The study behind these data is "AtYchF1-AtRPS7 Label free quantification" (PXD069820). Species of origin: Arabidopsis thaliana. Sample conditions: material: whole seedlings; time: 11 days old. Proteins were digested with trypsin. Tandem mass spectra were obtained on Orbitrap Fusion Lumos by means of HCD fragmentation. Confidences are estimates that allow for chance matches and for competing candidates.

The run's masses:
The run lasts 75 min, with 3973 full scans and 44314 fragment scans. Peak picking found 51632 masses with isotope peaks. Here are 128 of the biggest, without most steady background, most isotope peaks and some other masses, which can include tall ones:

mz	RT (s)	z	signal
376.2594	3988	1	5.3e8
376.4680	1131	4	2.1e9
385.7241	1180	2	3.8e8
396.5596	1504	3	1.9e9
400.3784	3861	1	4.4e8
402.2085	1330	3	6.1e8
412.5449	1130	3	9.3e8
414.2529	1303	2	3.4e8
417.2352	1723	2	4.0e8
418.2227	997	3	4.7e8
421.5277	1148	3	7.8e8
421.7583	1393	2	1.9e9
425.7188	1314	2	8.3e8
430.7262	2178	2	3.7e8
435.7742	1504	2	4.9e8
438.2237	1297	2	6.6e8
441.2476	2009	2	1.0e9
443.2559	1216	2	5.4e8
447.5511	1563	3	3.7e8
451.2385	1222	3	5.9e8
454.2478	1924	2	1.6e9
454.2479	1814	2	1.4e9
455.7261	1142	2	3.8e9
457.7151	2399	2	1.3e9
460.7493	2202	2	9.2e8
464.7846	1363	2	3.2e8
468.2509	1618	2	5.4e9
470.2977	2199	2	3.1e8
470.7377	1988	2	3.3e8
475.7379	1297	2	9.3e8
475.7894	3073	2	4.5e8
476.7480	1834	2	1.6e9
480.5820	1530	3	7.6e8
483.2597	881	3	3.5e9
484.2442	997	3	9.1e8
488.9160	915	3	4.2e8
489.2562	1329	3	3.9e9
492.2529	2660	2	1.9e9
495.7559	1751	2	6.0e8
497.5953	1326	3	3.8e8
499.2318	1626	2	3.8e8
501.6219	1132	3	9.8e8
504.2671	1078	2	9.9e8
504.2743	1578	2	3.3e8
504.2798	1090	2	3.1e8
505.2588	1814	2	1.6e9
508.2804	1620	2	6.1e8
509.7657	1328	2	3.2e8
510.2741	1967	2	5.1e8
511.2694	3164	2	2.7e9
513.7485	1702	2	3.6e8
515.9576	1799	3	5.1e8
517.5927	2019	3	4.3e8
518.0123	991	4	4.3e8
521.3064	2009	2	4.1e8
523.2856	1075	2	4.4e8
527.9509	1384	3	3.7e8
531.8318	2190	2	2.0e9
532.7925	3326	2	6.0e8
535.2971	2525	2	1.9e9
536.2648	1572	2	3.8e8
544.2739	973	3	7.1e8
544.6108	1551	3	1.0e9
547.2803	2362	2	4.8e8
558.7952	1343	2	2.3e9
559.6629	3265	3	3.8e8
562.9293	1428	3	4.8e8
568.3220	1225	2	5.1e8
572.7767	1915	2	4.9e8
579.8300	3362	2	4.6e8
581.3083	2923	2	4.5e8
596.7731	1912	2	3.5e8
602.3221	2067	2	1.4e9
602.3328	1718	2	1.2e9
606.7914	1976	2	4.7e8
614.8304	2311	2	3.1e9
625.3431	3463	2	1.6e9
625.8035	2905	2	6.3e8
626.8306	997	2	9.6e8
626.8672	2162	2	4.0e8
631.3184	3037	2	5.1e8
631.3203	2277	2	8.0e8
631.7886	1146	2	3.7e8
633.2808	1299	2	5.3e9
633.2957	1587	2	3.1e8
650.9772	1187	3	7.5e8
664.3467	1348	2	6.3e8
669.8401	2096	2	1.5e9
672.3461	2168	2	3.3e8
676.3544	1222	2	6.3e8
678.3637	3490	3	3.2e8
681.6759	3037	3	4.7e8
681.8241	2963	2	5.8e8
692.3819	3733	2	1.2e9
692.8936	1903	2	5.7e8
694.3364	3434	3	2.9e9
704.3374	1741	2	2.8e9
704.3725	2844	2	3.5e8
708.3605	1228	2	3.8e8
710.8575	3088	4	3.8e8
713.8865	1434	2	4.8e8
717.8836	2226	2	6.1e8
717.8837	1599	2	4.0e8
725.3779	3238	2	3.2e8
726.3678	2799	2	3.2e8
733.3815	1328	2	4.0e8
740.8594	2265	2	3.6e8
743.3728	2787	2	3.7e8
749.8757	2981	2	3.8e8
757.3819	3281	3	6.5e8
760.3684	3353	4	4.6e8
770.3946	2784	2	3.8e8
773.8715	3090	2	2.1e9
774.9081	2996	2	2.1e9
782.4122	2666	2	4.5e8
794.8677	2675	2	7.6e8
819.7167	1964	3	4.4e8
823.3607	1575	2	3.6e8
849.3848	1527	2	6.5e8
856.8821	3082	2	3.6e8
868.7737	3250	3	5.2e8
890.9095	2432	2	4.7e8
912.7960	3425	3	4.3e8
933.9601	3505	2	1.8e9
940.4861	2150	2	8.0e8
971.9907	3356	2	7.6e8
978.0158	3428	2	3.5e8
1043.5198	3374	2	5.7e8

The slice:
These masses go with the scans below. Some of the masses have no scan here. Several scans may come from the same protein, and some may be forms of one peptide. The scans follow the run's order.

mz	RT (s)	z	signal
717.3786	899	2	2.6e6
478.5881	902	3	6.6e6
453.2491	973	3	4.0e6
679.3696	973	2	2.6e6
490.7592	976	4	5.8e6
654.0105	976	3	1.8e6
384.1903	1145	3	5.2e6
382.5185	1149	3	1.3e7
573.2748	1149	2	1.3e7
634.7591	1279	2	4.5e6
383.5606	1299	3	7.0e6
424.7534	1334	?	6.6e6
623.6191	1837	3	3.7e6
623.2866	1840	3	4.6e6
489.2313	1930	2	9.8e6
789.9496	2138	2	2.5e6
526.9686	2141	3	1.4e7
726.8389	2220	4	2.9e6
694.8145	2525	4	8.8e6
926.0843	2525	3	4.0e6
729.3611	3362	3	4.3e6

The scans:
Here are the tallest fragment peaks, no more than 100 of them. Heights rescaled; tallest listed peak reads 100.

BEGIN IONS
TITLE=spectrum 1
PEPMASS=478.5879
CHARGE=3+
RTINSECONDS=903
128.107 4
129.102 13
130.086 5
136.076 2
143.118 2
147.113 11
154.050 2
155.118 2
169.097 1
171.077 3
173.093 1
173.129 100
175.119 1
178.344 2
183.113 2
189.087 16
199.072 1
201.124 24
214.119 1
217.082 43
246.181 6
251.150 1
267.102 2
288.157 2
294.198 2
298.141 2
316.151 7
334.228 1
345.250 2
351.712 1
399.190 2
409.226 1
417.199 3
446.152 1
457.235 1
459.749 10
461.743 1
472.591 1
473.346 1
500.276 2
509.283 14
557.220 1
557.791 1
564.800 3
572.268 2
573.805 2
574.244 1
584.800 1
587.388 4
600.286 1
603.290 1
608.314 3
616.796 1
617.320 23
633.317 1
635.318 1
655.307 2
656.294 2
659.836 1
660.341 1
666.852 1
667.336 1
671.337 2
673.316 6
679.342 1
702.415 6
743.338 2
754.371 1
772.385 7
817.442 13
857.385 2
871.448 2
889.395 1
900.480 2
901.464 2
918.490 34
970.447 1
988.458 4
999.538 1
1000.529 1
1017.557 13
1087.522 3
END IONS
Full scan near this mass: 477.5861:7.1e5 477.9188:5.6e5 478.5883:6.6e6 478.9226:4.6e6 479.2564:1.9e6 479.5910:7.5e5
Assignment: TVSEVTDDNKVVK
Certainty: 0.99
Protein: Peptidyl-prolyl cis-trans isomerase FKBP62 (FKBP62, Q38931)
Annotated peaks:
147.113  y1
246.181  y2
345.250  y3
173.129  y3++
473.346  y4
587.388  y5
294.198  y5++
702.415  y6
351.712  y6++
817.442  y7
409.226  y7++
918.490  y8
459.749  y8++
1017.557  y9
509.283  y9++
573.805  y10++
666.852  y12++
201.124  b2
288.157  b3
417.199  b4
617.320  b6
129.102  y1-H2O
130.086  y1-NH3
900.480  y8-H2O
901.464  y8-NH3
1000.529  y9-NH3
500.276  y9-H2O++
564.800  y10-H2O++
608.314  y11-H2O++
183.113  b2-H2O
399.190  b4-H2O
635.318  b12-H2O++
189.087  internal-SE-CO
199.072  internal-SE-H2O
217.082  internal-SE
298.141  internal-VSE-H2O
316.151  internal-VSE
446.152  internal-TDDN

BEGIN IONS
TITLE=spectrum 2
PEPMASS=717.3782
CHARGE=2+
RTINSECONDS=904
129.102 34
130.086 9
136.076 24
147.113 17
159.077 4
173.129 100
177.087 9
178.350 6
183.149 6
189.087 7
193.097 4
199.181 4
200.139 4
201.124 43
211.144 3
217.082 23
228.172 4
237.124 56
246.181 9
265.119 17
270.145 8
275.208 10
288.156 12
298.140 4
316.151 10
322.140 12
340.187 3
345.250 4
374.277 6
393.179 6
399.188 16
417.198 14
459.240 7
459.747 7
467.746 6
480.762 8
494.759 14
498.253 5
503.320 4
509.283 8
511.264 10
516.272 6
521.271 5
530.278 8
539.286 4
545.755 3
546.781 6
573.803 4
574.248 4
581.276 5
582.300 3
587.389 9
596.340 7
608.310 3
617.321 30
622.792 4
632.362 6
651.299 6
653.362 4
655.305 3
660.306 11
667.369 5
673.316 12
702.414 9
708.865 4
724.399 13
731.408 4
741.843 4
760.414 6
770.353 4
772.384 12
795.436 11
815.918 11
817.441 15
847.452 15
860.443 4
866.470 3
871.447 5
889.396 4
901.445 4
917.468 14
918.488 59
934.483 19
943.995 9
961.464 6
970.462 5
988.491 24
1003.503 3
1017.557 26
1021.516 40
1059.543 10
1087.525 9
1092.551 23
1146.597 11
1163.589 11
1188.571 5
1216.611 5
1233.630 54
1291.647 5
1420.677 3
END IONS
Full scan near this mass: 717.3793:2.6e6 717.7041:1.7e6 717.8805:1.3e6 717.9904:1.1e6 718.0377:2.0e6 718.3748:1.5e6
Same neutral mass as scan 1, in a different charge state and at about the same time. The peaks in common include that scan's y5, y6, y7, y8, y8++, y9, y9++ and y10++.
Assignment: TVSEVTDDNKVVK
Certainty: 0.99
Protein: Peptidyl-prolyl cis-trans isomerase FKBP62 (FKBP62, Q38931)
Annotated peaks:
147.113  y1
246.181  y2
345.250  y3
587.389  y5
702.414  y6
817.441  y7
918.488  y8
459.747  y8++
1017.557  y9
509.283  y9++
1146.597  y10
573.803  y10++
1233.630  y11
201.124  b2
288.156  b3
417.198  b4
516.272  b5
617.321  b6
1188.571  b11
129.102  y1-H2O
130.086  y1-NH3
228.172  y2-H2O
1216.611  y11-NH3
608.310  y11-H2O++
270.145  b3-H2O
399.188  b4-H2O
498.253  b5-H2O
173.129  a2
708.865  prec-NH3++
189.087  internal-SE-CO
217.082  internal-SE
298.140  internal-VSE-H2O
316.151  internal-VSE
Looks chimeric with: TYGAKPIEGAAASSSQEEVKK (3+), giving b2 265.119, y2 275.208, b3 322.140, y3 374.277, b4 393.179, y4 503.320, b5 521.271, y5 632.362, b7 731.408, y7 847.452, b9 917.468, y8 934.483, y9 1021.516, b11 1059.543, y10 1092.551, y11 1163.589, y13 1291.647

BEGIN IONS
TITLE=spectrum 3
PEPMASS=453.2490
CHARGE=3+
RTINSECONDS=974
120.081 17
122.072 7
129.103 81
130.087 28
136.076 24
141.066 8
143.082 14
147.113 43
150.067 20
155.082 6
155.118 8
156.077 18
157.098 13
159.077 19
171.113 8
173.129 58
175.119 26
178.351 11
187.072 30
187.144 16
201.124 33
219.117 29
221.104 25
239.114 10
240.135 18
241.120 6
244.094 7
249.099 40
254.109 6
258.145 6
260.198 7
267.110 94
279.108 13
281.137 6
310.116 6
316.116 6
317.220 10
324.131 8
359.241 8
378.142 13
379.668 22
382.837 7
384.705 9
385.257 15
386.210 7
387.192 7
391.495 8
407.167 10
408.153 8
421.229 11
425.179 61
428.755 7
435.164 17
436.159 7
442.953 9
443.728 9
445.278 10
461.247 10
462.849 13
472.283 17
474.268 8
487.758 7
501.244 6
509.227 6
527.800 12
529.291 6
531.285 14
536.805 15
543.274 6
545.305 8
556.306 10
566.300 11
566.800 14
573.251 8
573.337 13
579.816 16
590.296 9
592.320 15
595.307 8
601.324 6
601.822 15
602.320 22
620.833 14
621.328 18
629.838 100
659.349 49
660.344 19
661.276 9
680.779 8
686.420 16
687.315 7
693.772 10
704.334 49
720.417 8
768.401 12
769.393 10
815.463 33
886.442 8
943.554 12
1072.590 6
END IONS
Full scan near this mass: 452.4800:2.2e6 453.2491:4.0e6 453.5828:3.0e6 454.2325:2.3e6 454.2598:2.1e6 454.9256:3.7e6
Assignment: VGEEKEIQQGLK
Certainty: 0.99
Protein: Peptidyl-prolyl cis-trans isomerase FKBP62 (FKBP62, Q38931)
Annotated peaks:
147.113  y1
260.198  y2
317.220  y3
445.278  y4
573.337  y5
686.420  y6
815.463  y7
943.554  y8
472.283  y8++
536.805  y9++
601.324  y10++
629.838  y11++
157.098  b2
543.274  b5
130.087  y1-NH3
556.306  y5-NH3
527.800  y9-H2O++
592.320  y10-H2O++
620.833  y11-H2O++
621.328  y11-NH3++
129.103  a2
258.145  a3
316.116  internal-GEE

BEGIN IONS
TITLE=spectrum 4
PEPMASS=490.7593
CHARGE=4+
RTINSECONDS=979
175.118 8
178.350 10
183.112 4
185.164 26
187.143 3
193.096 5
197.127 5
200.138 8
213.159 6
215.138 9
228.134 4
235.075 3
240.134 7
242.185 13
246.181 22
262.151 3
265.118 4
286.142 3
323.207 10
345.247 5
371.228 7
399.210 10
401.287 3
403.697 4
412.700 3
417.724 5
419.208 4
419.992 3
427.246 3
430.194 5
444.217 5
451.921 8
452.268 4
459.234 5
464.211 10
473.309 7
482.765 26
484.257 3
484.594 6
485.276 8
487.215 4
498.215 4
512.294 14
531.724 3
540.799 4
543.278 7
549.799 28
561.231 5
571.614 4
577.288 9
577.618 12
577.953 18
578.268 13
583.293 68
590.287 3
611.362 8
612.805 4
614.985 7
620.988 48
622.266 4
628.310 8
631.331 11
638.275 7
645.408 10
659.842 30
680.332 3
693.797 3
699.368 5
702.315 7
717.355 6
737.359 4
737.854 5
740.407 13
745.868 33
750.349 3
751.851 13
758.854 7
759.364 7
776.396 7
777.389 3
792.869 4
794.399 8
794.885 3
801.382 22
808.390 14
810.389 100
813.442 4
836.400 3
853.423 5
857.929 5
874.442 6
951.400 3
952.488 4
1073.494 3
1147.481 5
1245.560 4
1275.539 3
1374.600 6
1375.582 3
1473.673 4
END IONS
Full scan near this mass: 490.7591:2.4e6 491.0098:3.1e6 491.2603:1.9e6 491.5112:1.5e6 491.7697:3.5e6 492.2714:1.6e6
Assignment: VLKEGDGYERPNEGAVVK
Certainty: 0.99
Protein: Peptidyl-prolyl cis-trans isomerase FKBP62 (FKBP62, Q38931)
Annotated peaks:
246.181  y2
345.247  y3
473.309  y5
813.442  y8
485.276  y9++
549.799  y10++
631.331  y11++
659.842  y12++
717.355  y13++
745.868  y14++
810.389  y15++
874.442  y16++
583.293  y16+++
620.988  y17+++
213.159  b2
699.368  b7
808.390  b15++
857.929  b16++
540.799  y10-H2O++
737.359  y14-NH3++
801.382  y15-H2O++
185.164  a2
228.134  internal-GAV
242.185  internal-LK
371.228  internal-LKE
430.194  internal-KEGD
737.854  y14-NH3++ isotope

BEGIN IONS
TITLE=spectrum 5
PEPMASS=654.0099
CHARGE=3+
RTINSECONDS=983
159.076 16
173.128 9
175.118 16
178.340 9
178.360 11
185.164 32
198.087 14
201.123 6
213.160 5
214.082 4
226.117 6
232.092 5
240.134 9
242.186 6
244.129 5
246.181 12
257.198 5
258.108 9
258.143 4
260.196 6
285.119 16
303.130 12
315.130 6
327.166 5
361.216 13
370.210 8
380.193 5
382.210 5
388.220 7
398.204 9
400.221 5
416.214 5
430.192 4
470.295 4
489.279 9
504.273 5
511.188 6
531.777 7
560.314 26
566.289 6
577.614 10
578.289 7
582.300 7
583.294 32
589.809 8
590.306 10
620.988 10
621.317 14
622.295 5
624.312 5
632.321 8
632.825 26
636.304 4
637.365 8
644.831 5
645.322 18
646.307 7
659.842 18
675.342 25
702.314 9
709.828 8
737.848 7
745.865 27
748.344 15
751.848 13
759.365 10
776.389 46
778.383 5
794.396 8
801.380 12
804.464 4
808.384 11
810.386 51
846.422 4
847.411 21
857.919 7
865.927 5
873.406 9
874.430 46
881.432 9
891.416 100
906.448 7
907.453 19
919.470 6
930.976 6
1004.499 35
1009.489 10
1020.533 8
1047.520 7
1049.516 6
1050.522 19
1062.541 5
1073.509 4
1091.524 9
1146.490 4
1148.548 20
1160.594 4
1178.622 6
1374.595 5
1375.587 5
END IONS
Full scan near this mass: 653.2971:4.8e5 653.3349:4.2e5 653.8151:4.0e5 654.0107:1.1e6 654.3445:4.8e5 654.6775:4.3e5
Same neutral mass as scan 4, at another charge and at about the same time. Shared peaks include scan 4's b16++, y2, y12++, y14++, y15++, y16++, y16+++ and y17+++.
Assignment: VLKEGDGYERPNEGAVVK
Certainty: 0.90
Protein: Peptidyl-prolyl cis-trans isomerase FKBP62 (FKBP62, Q38931)
Annotated peaks:
246.181  y2
173.128  y3++
659.842  y12++
745.865  y14++
810.386  y15++
874.430  y16++
583.294  y16+++
930.976  y17++
620.988  y17+++
213.160  b2
470.295  b4
808.384  b15++
857.919  b16++
907.453  b17++
801.380  y15-H2O++
865.927  y16-NH3++
185.164  a2
258.108  internal-EGA
430.192  internal-KEGD
621.317  y17+++ isotope

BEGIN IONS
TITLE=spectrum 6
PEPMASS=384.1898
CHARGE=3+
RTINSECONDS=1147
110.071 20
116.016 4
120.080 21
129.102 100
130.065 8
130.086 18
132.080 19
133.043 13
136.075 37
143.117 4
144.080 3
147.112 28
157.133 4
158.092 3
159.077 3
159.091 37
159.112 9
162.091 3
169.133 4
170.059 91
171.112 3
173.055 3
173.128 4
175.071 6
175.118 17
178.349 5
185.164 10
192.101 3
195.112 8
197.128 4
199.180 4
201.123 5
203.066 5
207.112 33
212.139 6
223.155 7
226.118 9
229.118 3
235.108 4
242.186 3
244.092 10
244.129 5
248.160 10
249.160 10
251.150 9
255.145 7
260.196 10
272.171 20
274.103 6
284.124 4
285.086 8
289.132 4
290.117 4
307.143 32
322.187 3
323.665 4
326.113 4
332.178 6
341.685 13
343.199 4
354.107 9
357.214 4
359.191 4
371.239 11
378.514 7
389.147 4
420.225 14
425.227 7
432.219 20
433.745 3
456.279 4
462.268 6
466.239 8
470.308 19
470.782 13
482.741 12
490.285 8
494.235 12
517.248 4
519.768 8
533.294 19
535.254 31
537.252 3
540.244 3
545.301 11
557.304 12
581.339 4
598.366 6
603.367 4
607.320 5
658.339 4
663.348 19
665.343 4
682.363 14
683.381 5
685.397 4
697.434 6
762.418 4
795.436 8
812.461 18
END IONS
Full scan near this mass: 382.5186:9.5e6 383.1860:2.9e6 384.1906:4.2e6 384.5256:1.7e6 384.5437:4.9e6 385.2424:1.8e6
Assignment: WDSVKDIC(cam)K
Certainty: 0.99
Protein: Peptidyl-prolyl cis-trans isomerase FKBP62 (FKBP62, Q38931)
Annotated peaks:
147.112  y1
307.143  y2
420.225  y3
535.254  y4
663.348  y5
332.178  y5++
762.418  y6
425.227  y7++
482.741  y8++
389.147  b3
129.102  y1-H2O
130.086  y1-NH3
289.132  y2-H2O
290.117  y2-NH3
517.248  y4-H2O
323.665  y5-NH3++
378.514  prec-NH3+++
343.199  internal-VKD
357.214  internal-KDI
133.043  imm(C(cam))
159.091  imm(W)
Looks chimeric with: VIKDVQVVPR (3+), giving y1 175.118, y2 272.171, y3 371.239, b4 456.279, y4 470.308, y5 598.366, y6 697.434, y7 812.461

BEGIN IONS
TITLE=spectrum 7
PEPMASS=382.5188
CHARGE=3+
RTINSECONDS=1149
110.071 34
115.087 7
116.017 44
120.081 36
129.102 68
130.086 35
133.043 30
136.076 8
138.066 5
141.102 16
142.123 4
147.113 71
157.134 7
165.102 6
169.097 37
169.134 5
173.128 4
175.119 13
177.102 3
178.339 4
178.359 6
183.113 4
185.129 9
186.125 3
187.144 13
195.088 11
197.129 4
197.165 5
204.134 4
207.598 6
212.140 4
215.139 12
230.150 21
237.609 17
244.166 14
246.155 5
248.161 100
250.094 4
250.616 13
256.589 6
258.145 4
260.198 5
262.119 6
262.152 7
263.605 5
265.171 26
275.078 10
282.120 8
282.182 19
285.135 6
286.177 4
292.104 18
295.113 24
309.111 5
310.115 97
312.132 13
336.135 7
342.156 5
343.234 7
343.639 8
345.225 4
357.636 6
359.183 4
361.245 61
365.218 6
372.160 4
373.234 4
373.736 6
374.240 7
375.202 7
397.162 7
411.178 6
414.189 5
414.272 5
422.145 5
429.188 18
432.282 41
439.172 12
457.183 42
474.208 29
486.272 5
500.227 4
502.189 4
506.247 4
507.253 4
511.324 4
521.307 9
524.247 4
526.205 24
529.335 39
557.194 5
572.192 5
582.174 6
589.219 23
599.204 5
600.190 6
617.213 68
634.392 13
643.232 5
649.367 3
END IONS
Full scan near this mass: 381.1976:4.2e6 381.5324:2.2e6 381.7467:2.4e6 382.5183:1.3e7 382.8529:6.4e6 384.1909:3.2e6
Assignment: DGHFC(cam)PALTK
Certainty: 0.99
Protein: Peptidyl-prolyl cis-trans isomerase FKBP62 (FKBP62, Q38931)
Annotated peaks:
147.113  y1
248.161  y2
361.245  y3
432.282  y4
529.335  y5
265.171  y5++
310.115  b3
457.183  b4
617.213  b5
309.111  b5++
357.636  b6++
500.227  b9++
129.102  y1-H2O
130.086  y1-NH3
230.150  y2-H2O
343.234  y3-H2O
414.272  y4-H2O
511.324  y5-H2O
507.253  y9-NH3++
292.104  b3-H2O
439.172  b4-H2O
599.204  b5-H2O
282.120  a3
429.188  a4
589.219  a5
141.102  internal-PA-CO
157.134  internal-AL-CO
169.097  internal-PA
185.129  internal-AL
187.144  internal-LT-CO
195.088  internal-GH
197.129  internal-LT-H2O
215.139  internal-LT
282.182  internal-PAL
285.135  internal-HF
286.177  internal-ALT
342.156  internal-GHF
502.189  internal-GHFC(cam)
110.071  imm(H)
120.081  imm(F)
133.043  imm(C(cam))

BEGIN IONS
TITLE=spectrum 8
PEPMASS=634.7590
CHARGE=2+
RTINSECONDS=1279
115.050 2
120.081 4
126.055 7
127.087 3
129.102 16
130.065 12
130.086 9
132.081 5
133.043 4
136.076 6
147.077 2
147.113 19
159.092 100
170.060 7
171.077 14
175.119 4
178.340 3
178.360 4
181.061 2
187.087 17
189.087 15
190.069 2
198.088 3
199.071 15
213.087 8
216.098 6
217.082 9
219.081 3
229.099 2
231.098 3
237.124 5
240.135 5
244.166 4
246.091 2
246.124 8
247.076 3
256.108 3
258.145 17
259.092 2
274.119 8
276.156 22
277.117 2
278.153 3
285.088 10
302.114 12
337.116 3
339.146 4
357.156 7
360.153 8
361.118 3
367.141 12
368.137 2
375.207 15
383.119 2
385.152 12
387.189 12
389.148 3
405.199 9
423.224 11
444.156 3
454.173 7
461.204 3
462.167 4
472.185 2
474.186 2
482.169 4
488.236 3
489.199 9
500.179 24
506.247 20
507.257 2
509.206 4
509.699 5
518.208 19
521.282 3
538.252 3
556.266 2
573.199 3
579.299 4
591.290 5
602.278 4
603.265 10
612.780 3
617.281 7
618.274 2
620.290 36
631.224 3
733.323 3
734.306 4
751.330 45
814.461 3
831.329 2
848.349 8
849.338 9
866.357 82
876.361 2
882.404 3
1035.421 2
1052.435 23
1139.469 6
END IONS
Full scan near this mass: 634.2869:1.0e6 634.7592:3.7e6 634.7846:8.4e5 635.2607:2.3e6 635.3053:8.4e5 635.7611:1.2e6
Assignment: ESWDMNTEEK
Certainty: 0.99
Protein: Peptidyl-prolyl cis-trans isomerase FKBP62 (FKBP62, Q38931)
Annotated peaks:
147.113  y1
276.156  y2
405.199  y3
506.247  y4
620.290  y5
751.330  y6
866.357  y7
1052.435  y8
1139.469  y9
217.082  b2
129.102  y1-H2O
130.086  y1-NH3
258.145  y2-H2O
387.189  y3-H2O
488.236  y4-H2O
602.278  y5-H2O
603.265  y5-NH3
733.323  y6-H2O
734.306  y6-NH3
848.349  y7-H2O
849.338  y7-NH3
518.208  y8-NH3++
199.071  b2-H2O
385.152  b3-H2O
500.179  b4-H2O
631.224  b5-H2O
189.087  a2
198.088  internal-NT-H2O
213.087  internal-TE-H2O
216.098  internal-NT
219.081  internal-DM-CO
231.098  internal-TE
246.091  internal-MN
246.124  internal-SW-CO
247.076  internal-DM
256.108  internal-SW-H2O
259.092  internal-EE
274.119  internal-SW
302.114  internal-WD
361.118  internal-DMN
389.148  internal-SWD
462.167  internal-DMNT
474.186  internal-NTEE
159.092  imm(W)

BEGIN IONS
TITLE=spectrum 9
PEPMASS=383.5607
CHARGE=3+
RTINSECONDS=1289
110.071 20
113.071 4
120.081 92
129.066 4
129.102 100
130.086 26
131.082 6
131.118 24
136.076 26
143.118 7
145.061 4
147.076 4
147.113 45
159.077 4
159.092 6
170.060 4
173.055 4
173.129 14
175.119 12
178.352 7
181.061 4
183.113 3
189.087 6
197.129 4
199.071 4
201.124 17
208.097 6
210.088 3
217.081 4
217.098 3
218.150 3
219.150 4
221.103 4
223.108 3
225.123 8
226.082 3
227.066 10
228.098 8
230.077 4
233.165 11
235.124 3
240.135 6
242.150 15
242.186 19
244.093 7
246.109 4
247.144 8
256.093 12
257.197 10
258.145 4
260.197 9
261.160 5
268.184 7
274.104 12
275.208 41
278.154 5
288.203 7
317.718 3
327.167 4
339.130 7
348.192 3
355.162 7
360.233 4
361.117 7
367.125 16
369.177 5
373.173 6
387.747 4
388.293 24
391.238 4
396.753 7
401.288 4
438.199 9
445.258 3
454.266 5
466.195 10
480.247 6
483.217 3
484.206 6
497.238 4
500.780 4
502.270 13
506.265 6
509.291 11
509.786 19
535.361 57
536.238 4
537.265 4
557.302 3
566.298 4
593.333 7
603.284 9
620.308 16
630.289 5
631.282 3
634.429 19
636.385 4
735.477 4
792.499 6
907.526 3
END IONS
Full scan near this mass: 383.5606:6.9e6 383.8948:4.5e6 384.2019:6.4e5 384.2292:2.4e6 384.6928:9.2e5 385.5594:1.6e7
Assignment: LQDGTVFLKK
Certainty: 0.99
Protein: Peptidyl-prolyl cis-trans isomerase FKBP62 (FKBP62, Q38931)
Annotated peaks:
147.113  y1
275.208  y2
388.293  y3
535.361  y4
268.184  y4++
634.429  y5
317.718  y5++
735.477  y6
792.499  y7
396.753  y7++
907.526  y8
454.266  y8++
242.150  b2
129.102  y1-H2O
130.086  y1-NH3
257.197  y2-H2O
387.747  y7-H2O++
445.258  y8-H2O++
509.291  y9-H2O++
509.786  y9-NH3++
225.123  b2-NH3
497.238  b5-H2O
240.135  internal-GTV-H2O
256.093  internal-DGT-H2O
258.145  internal-GTV
274.104  internal-DGT
348.192  internal-TVF
373.173  internal-DGTV
120.081  imm(F)

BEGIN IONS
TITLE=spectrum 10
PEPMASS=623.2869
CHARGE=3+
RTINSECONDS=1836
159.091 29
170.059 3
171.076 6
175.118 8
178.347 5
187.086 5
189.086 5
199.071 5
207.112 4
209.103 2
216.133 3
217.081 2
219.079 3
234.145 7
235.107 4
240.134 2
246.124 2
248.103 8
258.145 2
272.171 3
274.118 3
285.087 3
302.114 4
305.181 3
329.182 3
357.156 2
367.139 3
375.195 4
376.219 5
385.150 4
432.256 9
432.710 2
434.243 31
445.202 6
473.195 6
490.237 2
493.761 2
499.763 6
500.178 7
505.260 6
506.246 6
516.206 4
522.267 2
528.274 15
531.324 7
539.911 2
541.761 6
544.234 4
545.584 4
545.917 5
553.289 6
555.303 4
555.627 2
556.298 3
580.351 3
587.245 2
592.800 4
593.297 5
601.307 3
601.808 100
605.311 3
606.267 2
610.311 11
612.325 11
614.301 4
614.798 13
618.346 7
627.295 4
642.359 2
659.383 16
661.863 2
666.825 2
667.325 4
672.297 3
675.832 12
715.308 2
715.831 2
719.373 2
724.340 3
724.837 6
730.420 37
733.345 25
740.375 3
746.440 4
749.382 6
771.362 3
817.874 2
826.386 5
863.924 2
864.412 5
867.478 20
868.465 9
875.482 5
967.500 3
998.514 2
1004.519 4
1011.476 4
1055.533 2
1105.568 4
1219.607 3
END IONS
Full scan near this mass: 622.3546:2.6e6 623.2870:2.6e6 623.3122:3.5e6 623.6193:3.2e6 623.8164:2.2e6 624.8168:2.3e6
Against scan 8, this peptide measures about 599.34 Da heavier. The peaks in common include scan 8's b2. Moved by the same mass: that scan's y1 to 746.440 (y7 here), y2 to 875.482 (y8 here), y3 to 1004.519 (y9 here), y4 to 1105.568 (y10 here), y5 to 1219.607 (y11 here).
Assignment: ESWDMNTEEKIEAASK
Certainty: 0.99
Protein: Peptidyl-prolyl cis-trans isomerase FKBP62 (FKBP62, Q38931)
Annotated peaks:
234.145  y2
305.181  y3
376.219  y4
505.260  y5
618.346  y6
746.440  y7
875.482  y8
1004.519  y9
1105.568  y10
553.289  y10++
1219.607  y11
610.311  y11++
675.832  y12++
733.345  y13++
826.386  y14++
217.081  b2
216.133  y2-H2O
493.761  y9-H2O++
601.307  y11-H2O++
666.825  y12-H2O++
724.340  y13-H2O++
724.837  y13-NH3++
817.874  y14-NH3++
199.071  b2-H2O
385.150  b3-H2O
500.178  b4-H2O
189.086  a2
240.134  internal-EK-H2O
246.124  internal-SW-CO
258.145  internal-EK
274.118  internal-SW
302.114  internal-WD
159.091  imm(W)
Looks chimeric with: AADSSDLELVQLHGNGSR (3+), giving y1 175.118, y5 490.237, y6 627.295, y7 740.375, y9 967.500

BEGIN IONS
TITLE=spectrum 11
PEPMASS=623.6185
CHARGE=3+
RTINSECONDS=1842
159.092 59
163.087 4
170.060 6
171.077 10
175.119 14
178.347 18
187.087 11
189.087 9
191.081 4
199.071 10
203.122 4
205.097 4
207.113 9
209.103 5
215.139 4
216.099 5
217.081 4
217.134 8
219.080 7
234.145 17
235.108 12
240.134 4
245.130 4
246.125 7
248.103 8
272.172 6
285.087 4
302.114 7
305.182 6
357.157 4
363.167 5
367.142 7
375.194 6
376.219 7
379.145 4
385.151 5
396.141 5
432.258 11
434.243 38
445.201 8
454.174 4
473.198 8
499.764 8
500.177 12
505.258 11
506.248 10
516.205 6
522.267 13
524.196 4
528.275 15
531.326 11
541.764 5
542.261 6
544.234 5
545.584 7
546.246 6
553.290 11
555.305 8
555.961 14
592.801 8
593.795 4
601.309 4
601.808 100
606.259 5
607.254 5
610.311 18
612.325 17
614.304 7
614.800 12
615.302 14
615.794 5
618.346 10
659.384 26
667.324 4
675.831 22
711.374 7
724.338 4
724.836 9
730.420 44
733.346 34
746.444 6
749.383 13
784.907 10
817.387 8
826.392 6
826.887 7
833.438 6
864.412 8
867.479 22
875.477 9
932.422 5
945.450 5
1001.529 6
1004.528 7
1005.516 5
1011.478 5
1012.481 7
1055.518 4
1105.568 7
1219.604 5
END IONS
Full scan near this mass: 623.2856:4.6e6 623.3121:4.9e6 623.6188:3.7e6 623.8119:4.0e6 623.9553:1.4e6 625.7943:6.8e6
Assignment: ESWDMNTEEKIEAASK as its M+1 isotope
Certainty: 0.99
Protein: Peptidyl-prolyl cis-trans isomerase FKBP62 (FKBP62, Q38931)
Annotated peaks:
234.145  y2
305.182  y3
376.219  y4
505.258  y5
618.346  y6
746.444  y7
875.477  y8
1004.528  y9
1105.568  y10
553.290  y10++
1219.604  y11
610.311  y11++
675.831  y12++
733.346  y13++
826.392  y14++
217.081  b2
667.324  y12-NH3++
724.338  y13-H2O++
724.836  y13-NH3++
817.387  y14-H2O++
199.071  b2-H2O
385.151  b3-H2O
500.177  b4-H2O
189.087  a2
159.092  imm(W)
826.887  y14++ isotope

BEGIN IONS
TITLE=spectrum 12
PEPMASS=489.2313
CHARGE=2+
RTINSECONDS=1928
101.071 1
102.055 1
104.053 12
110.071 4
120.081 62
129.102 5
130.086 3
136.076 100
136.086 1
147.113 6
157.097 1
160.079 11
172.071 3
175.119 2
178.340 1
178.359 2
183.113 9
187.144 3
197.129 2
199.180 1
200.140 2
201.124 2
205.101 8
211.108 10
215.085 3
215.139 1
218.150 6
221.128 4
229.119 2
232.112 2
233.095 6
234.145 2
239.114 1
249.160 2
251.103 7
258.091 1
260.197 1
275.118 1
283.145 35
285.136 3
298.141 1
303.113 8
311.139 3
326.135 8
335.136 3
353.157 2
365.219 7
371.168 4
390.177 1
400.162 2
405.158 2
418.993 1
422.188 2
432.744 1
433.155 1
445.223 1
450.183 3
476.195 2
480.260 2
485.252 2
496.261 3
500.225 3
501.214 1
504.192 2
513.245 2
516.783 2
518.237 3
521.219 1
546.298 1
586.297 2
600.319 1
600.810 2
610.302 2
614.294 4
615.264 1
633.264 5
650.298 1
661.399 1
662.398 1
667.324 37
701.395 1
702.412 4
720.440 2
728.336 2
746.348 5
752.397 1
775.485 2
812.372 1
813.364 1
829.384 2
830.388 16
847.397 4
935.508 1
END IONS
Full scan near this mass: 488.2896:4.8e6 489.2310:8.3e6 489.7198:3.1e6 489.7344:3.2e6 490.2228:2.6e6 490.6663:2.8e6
Assignment: FYGNMFAK
Certainty: 0.99
Protein: Peptidyl-prolyl cis-trans isomerase FKBP62 (FKBP62, Q38931)
Annotated peaks:
147.113  y1
218.150  y2
365.219  y3
496.261  y4
610.302  y5
667.324  y6
830.388  y7
311.139  b2
129.102  y1-H2O
130.086  y1-NH3
200.140  y2-H2O
201.124  y2-NH3
650.298  y6-NH3
813.364  y7-NH3
283.145  a2
172.071  internal-GN
303.113  internal-GNM
335.136  internal-YGN
450.183  internal-GNMF
104.053  imm(M)
120.081  imm(F)
136.076  imm(Y)

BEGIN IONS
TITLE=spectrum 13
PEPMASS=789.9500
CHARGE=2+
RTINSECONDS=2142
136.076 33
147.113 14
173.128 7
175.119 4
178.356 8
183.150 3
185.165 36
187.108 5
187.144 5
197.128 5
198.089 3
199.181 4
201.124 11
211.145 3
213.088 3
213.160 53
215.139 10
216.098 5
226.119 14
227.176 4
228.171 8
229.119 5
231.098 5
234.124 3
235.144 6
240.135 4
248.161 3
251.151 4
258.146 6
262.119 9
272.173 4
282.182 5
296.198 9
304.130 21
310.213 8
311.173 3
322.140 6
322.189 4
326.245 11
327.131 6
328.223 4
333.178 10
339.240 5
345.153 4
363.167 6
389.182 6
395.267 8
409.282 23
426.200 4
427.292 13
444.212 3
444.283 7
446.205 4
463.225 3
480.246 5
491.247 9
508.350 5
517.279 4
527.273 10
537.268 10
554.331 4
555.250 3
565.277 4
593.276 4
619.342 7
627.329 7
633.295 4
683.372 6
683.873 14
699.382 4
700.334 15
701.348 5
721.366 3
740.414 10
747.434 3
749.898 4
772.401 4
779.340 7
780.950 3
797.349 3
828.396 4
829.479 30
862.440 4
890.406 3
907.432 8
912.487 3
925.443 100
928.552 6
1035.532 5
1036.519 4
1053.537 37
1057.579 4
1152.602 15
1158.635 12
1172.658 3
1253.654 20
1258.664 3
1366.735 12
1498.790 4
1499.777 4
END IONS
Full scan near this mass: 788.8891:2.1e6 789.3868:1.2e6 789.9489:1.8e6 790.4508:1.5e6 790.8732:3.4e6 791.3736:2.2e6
Assignment: VLLTVKPQYGFGEK
Certainty: 0.99
Protein: Peptidyl-prolyl cis-trans isomerase FKBP62 (FKBP62, Q38931)
Annotated peaks:
147.113  y1
333.178  y3
480.246  y4
537.268  y5
700.334  y6
828.396  y7
925.443  y8
463.225  y8++
1053.537  y9
527.273  y9++
1152.602  y10
1253.654  y11
627.329  y11++
1366.735  y12
683.873  y12++
740.414  y13++
213.160  b2
326.245  b3
427.292  b4
258.146  y2-H2O
907.432  y8-H2O
1035.532  y9-H2O
1036.519  y9-NH3
409.282  b4-H2O
508.350  b5-H2O
185.165  a2
780.950  prec-H2O++
173.128  internal-TV-CO
187.144  internal-LT-CO
197.128  internal-LT-H2O
199.181  internal-LL-CO
201.124  internal-TV
215.139  internal-LT
226.119  internal-PQ
227.176  internal-LL
228.171  internal-VK
262.119  internal-GFG
310.213  internal-LLT-H2O
328.223  internal-LLT
389.182  internal-PQY
446.205  internal-PQYG
517.279  internal-KPQY
593.276  internal-PQYGF
136.076  imm(Y)

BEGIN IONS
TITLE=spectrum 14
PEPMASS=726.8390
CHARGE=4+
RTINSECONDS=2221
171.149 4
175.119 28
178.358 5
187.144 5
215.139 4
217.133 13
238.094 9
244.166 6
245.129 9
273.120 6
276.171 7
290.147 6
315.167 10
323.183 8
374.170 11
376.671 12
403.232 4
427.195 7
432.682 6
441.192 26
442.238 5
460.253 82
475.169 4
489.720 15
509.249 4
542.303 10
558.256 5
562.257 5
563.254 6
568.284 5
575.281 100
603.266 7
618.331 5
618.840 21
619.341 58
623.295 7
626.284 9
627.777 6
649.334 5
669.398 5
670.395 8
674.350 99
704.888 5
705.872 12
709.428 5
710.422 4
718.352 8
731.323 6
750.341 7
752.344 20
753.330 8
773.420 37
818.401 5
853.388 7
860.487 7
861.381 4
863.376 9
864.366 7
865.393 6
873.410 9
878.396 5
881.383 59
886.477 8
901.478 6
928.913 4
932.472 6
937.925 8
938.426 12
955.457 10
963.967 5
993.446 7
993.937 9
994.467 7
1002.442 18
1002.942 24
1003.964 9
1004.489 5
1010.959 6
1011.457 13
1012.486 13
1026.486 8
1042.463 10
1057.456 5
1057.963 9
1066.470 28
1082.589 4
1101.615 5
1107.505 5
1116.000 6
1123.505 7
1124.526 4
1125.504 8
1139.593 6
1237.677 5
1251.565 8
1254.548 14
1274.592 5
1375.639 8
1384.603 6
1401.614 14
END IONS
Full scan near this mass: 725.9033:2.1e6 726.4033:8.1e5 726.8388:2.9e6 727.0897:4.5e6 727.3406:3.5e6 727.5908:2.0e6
Assignment: KGHGENEEPFEFKTDEEQVVDGLDR
Certainty: 0.99
Protein: Peptidyl-prolyl cis-trans isomerase FKBP62 (FKBP62, Q38931)
Annotated peaks:
175.119  y1
290.147  y2
403.232  y3
460.253  y4
575.281  y5
674.350  y6
773.420  y7
901.478  y8
1274.592  y11
1375.639  y12
963.967  y16++
1012.486  y17++
718.352  y18+++
861.381  y22+++
323.183  b3
509.249  b5
623.295  b6
752.344  b7
376.671  b7++
881.383  b8
441.192  b8++
489.720  b9++
1125.504  b10
563.254  b10++
1254.548  b11
627.777  b11++
1401.614  b12
937.925  b16++
1002.442  b17++
1066.470  b18++
1116.000  b19++
1251.565  b22++
273.120  y2-NH3
442.238  y4-H2O
558.256  y5-NH3
955.457  y16-NH3++
1003.964  y17-NH3++
863.376  b8-H2O
432.682  b8-NH3++
1107.505  b10-H2O
1384.603  b12-NH3
928.913  b16-H2O++
993.446  b17-H2O++
993.937  b17-NH3++
1057.456  b18-H2O++
1057.963  b18-NH3++
853.388  a8
217.133  internal-PF-CO
245.129  internal-PF
276.171  internal-FK
374.170  internal-EPF
475.169  internal-TDEE
649.334  internal-PFEFK
938.426  b16++ isotope
1002.942  b17++ isotope

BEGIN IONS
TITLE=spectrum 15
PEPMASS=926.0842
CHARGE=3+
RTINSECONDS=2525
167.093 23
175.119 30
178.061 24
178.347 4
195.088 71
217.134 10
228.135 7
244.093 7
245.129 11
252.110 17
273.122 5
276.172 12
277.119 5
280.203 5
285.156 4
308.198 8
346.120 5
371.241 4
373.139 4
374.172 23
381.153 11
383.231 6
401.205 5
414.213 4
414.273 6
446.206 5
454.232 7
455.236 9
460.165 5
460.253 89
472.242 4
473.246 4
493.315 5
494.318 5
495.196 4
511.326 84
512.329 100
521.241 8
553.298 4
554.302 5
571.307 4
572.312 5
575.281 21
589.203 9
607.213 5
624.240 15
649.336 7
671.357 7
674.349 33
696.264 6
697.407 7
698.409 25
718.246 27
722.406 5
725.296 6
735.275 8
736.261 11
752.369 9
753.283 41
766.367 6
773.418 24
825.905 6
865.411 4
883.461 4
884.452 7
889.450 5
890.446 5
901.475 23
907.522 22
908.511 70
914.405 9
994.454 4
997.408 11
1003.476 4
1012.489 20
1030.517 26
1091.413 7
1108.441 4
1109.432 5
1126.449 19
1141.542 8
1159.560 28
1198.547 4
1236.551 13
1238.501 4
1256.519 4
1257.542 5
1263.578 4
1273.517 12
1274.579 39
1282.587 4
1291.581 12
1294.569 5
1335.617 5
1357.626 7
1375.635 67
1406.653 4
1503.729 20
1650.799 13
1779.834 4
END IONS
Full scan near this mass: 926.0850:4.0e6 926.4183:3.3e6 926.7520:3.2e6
Against scan 14, this peptide measures about 128.10 Da lighter. Shared peaks include that scan's y4, y5, y6, y7, y8, y11, y12 and y17++. Moved by the same mass: that scan's b3 to 195.088 (b2 here), b5 to 381.153 (b4 here), b6 to 495.196 (b5 here), b7 to 624.240 (b6 here), b8 to 753.283 (b7 here).
Assignment: GHGENEEPFEFKTDEEQVVDGLDR
Certainty: 0.99
Protein: Peptidyl-prolyl cis-trans isomerase FKBP62 (FKBP62, Q38931)
Annotated peaks:
175.119  y1
460.253  y4
575.281  y5
674.349  y6
773.418  y7
901.475  y8
1030.517  y9
1159.560  y10
1274.579  y11
1375.635  y12
1503.729  y13
752.369  y13++
1650.799  y14
825.905  y14++
1779.834  y15
1012.489  y17++
1141.542  y19++
1198.547  y20++
1291.581  y22++
195.088  b2
252.110  b3
381.153  b4
495.196  b5
624.240  b6
753.283  b7
997.408  b9
1126.449  b10
1273.517  b11
273.122  y2-NH3
883.461  y8-H2O
884.452  y8-NH3
1357.626  y12-H2O
1003.476  y17-H2O++
1282.587  y22-H2O++
607.213  b6-NH3
735.275  b7-H2O
736.261  b7-NH3
1108.441  b10-H2O
1109.432  b10-NH3
167.093  a2
217.134  internal-PF-CO
228.135  internal-QV
244.093  internal-EN
245.129  internal-PF
276.172  internal-FK
277.119  internal-FE
373.139  internal-ENE
374.172  internal-EPF
521.241  internal-PFEF
649.336  internal-PFEFK

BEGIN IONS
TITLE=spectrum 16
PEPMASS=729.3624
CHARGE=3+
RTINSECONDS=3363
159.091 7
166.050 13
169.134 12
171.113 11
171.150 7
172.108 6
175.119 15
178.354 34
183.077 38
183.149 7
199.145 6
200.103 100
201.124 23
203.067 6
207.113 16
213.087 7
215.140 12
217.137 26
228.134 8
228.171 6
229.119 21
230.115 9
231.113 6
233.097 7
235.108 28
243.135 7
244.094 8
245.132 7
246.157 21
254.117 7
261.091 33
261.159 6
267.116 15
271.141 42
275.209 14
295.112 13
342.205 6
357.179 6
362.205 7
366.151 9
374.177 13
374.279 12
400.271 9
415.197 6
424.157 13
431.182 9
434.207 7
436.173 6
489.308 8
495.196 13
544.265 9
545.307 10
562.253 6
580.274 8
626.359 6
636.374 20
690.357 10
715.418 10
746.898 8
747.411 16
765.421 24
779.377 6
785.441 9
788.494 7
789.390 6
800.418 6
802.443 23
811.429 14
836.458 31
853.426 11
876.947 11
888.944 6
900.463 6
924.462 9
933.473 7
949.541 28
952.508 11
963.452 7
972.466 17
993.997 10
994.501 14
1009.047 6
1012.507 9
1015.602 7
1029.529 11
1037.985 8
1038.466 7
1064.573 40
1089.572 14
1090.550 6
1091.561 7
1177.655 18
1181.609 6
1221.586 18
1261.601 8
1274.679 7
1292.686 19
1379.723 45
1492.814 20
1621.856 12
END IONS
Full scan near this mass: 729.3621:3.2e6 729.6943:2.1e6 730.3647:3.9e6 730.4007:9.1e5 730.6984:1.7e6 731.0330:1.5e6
Assignment: AQAYMELSDLDLAEFDVKK
Certainty: 0.99
Protein: Peptidyl-prolyl cis-trans isomerase FKBP62 (FKBP62, Q38931)
Annotated peaks:
275.209  y2
374.279  y3
489.308  y4
636.374  y5
765.421  y6
836.458  y7
949.541  y8
1064.573  y9
1177.655  y10
1292.686  y11
1379.723  y12
690.357  y12++
1492.814  y13
746.898  y13++
1621.856  y14
811.429  y14++
876.947  y15++
993.997  y17++
200.103  b2
271.141  b3
434.207  b4
747.411  y6-H2O
1274.679  y11-H2O
183.077  b2-NH3
254.117  b3-NH3
172.108  a2
201.124  internal-LS
203.067  internal-SD
207.113  internal-AY-CO
215.140  internal-EL-CO
228.171  internal-VK
229.119  internal-DL
233.097  internal-ME-CO
235.108  internal-AY
243.135  internal-EL
261.091  internal-ME
267.116  internal-YM-CO
295.112  internal-YM
342.205  internal-LDL
366.151  internal-AYM
424.157  internal-YME
431.182  internal-SDLD
495.196  internal-AYME
994.501  y17++ isotope
Looks chimeric with: IMEIDDHIGC(cam)AMSGLIADAR (3+), giving y1 175.119, b2 245.132, y2 246.157, b3 374.177, y5 545.307, y7 715.418, y8 802.443, y12 1221.586

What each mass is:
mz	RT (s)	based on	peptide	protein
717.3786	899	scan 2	TVSEVTDDNKVVK	FKBP62
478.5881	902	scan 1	TVSEVTDDNKVVK	FKBP62
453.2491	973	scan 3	VGEEKEIQQGLK	FKBP62
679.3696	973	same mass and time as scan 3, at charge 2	VGEEKEIQQGLK	FKBP62
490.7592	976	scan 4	VLKEGDGYERPNEGAVVK	FKBP62
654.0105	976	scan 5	VLKEGDGYERPNEGAVVK	FKBP62
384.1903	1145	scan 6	WDSVKDIC(cam)K	FKBP62
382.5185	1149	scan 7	DGHFC(cam)PALTK	FKBP62
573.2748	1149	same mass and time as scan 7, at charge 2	DGHFC(cam)PALTK	FKBP62
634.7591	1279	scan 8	ESWDMNTEEK	FKBP62
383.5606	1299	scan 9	LQDGTVFLKK	FKBP62
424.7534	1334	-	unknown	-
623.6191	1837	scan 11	ESWDMNTEEKIEAASK as its M+1 isotope	FKBP62
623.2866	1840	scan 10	ESWDMNTEEKIEAASK	FKBP62
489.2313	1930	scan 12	FYGNMFAK	FKBP62
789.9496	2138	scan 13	VLLTVKPQYGFGEK	FKBP62
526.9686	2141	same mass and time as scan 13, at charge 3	VLLTVKPQYGFGEK	FKBP62
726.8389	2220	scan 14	KGHGENEEPFEFKTDEEQVVDGLDR	FKBP62
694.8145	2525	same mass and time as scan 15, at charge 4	GHGENEEPFEFKTDEEQVVDGLDR	FKBP62
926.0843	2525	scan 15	GHGENEEPFEFKTDEEQVVDGLDR	FKBP62
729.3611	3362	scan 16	AQAYMELSDLDLAEFDVKK	FKBP62

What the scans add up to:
- Scans 1, 2, 3, 4, 5, 6, 7, 8, 9, 10, 11, 12, 13, 14, 15 and 16: 13 peptides of Peptidyl-prolyl cis-trans isomerase FKBP62 (FKBP62, Q38931). These scans cover residues 30-41, 144-152, 202-211, 222-235, 263-275, 277-294, 301-334, 387-402, 490-508 and 540-547 of its 551 residues.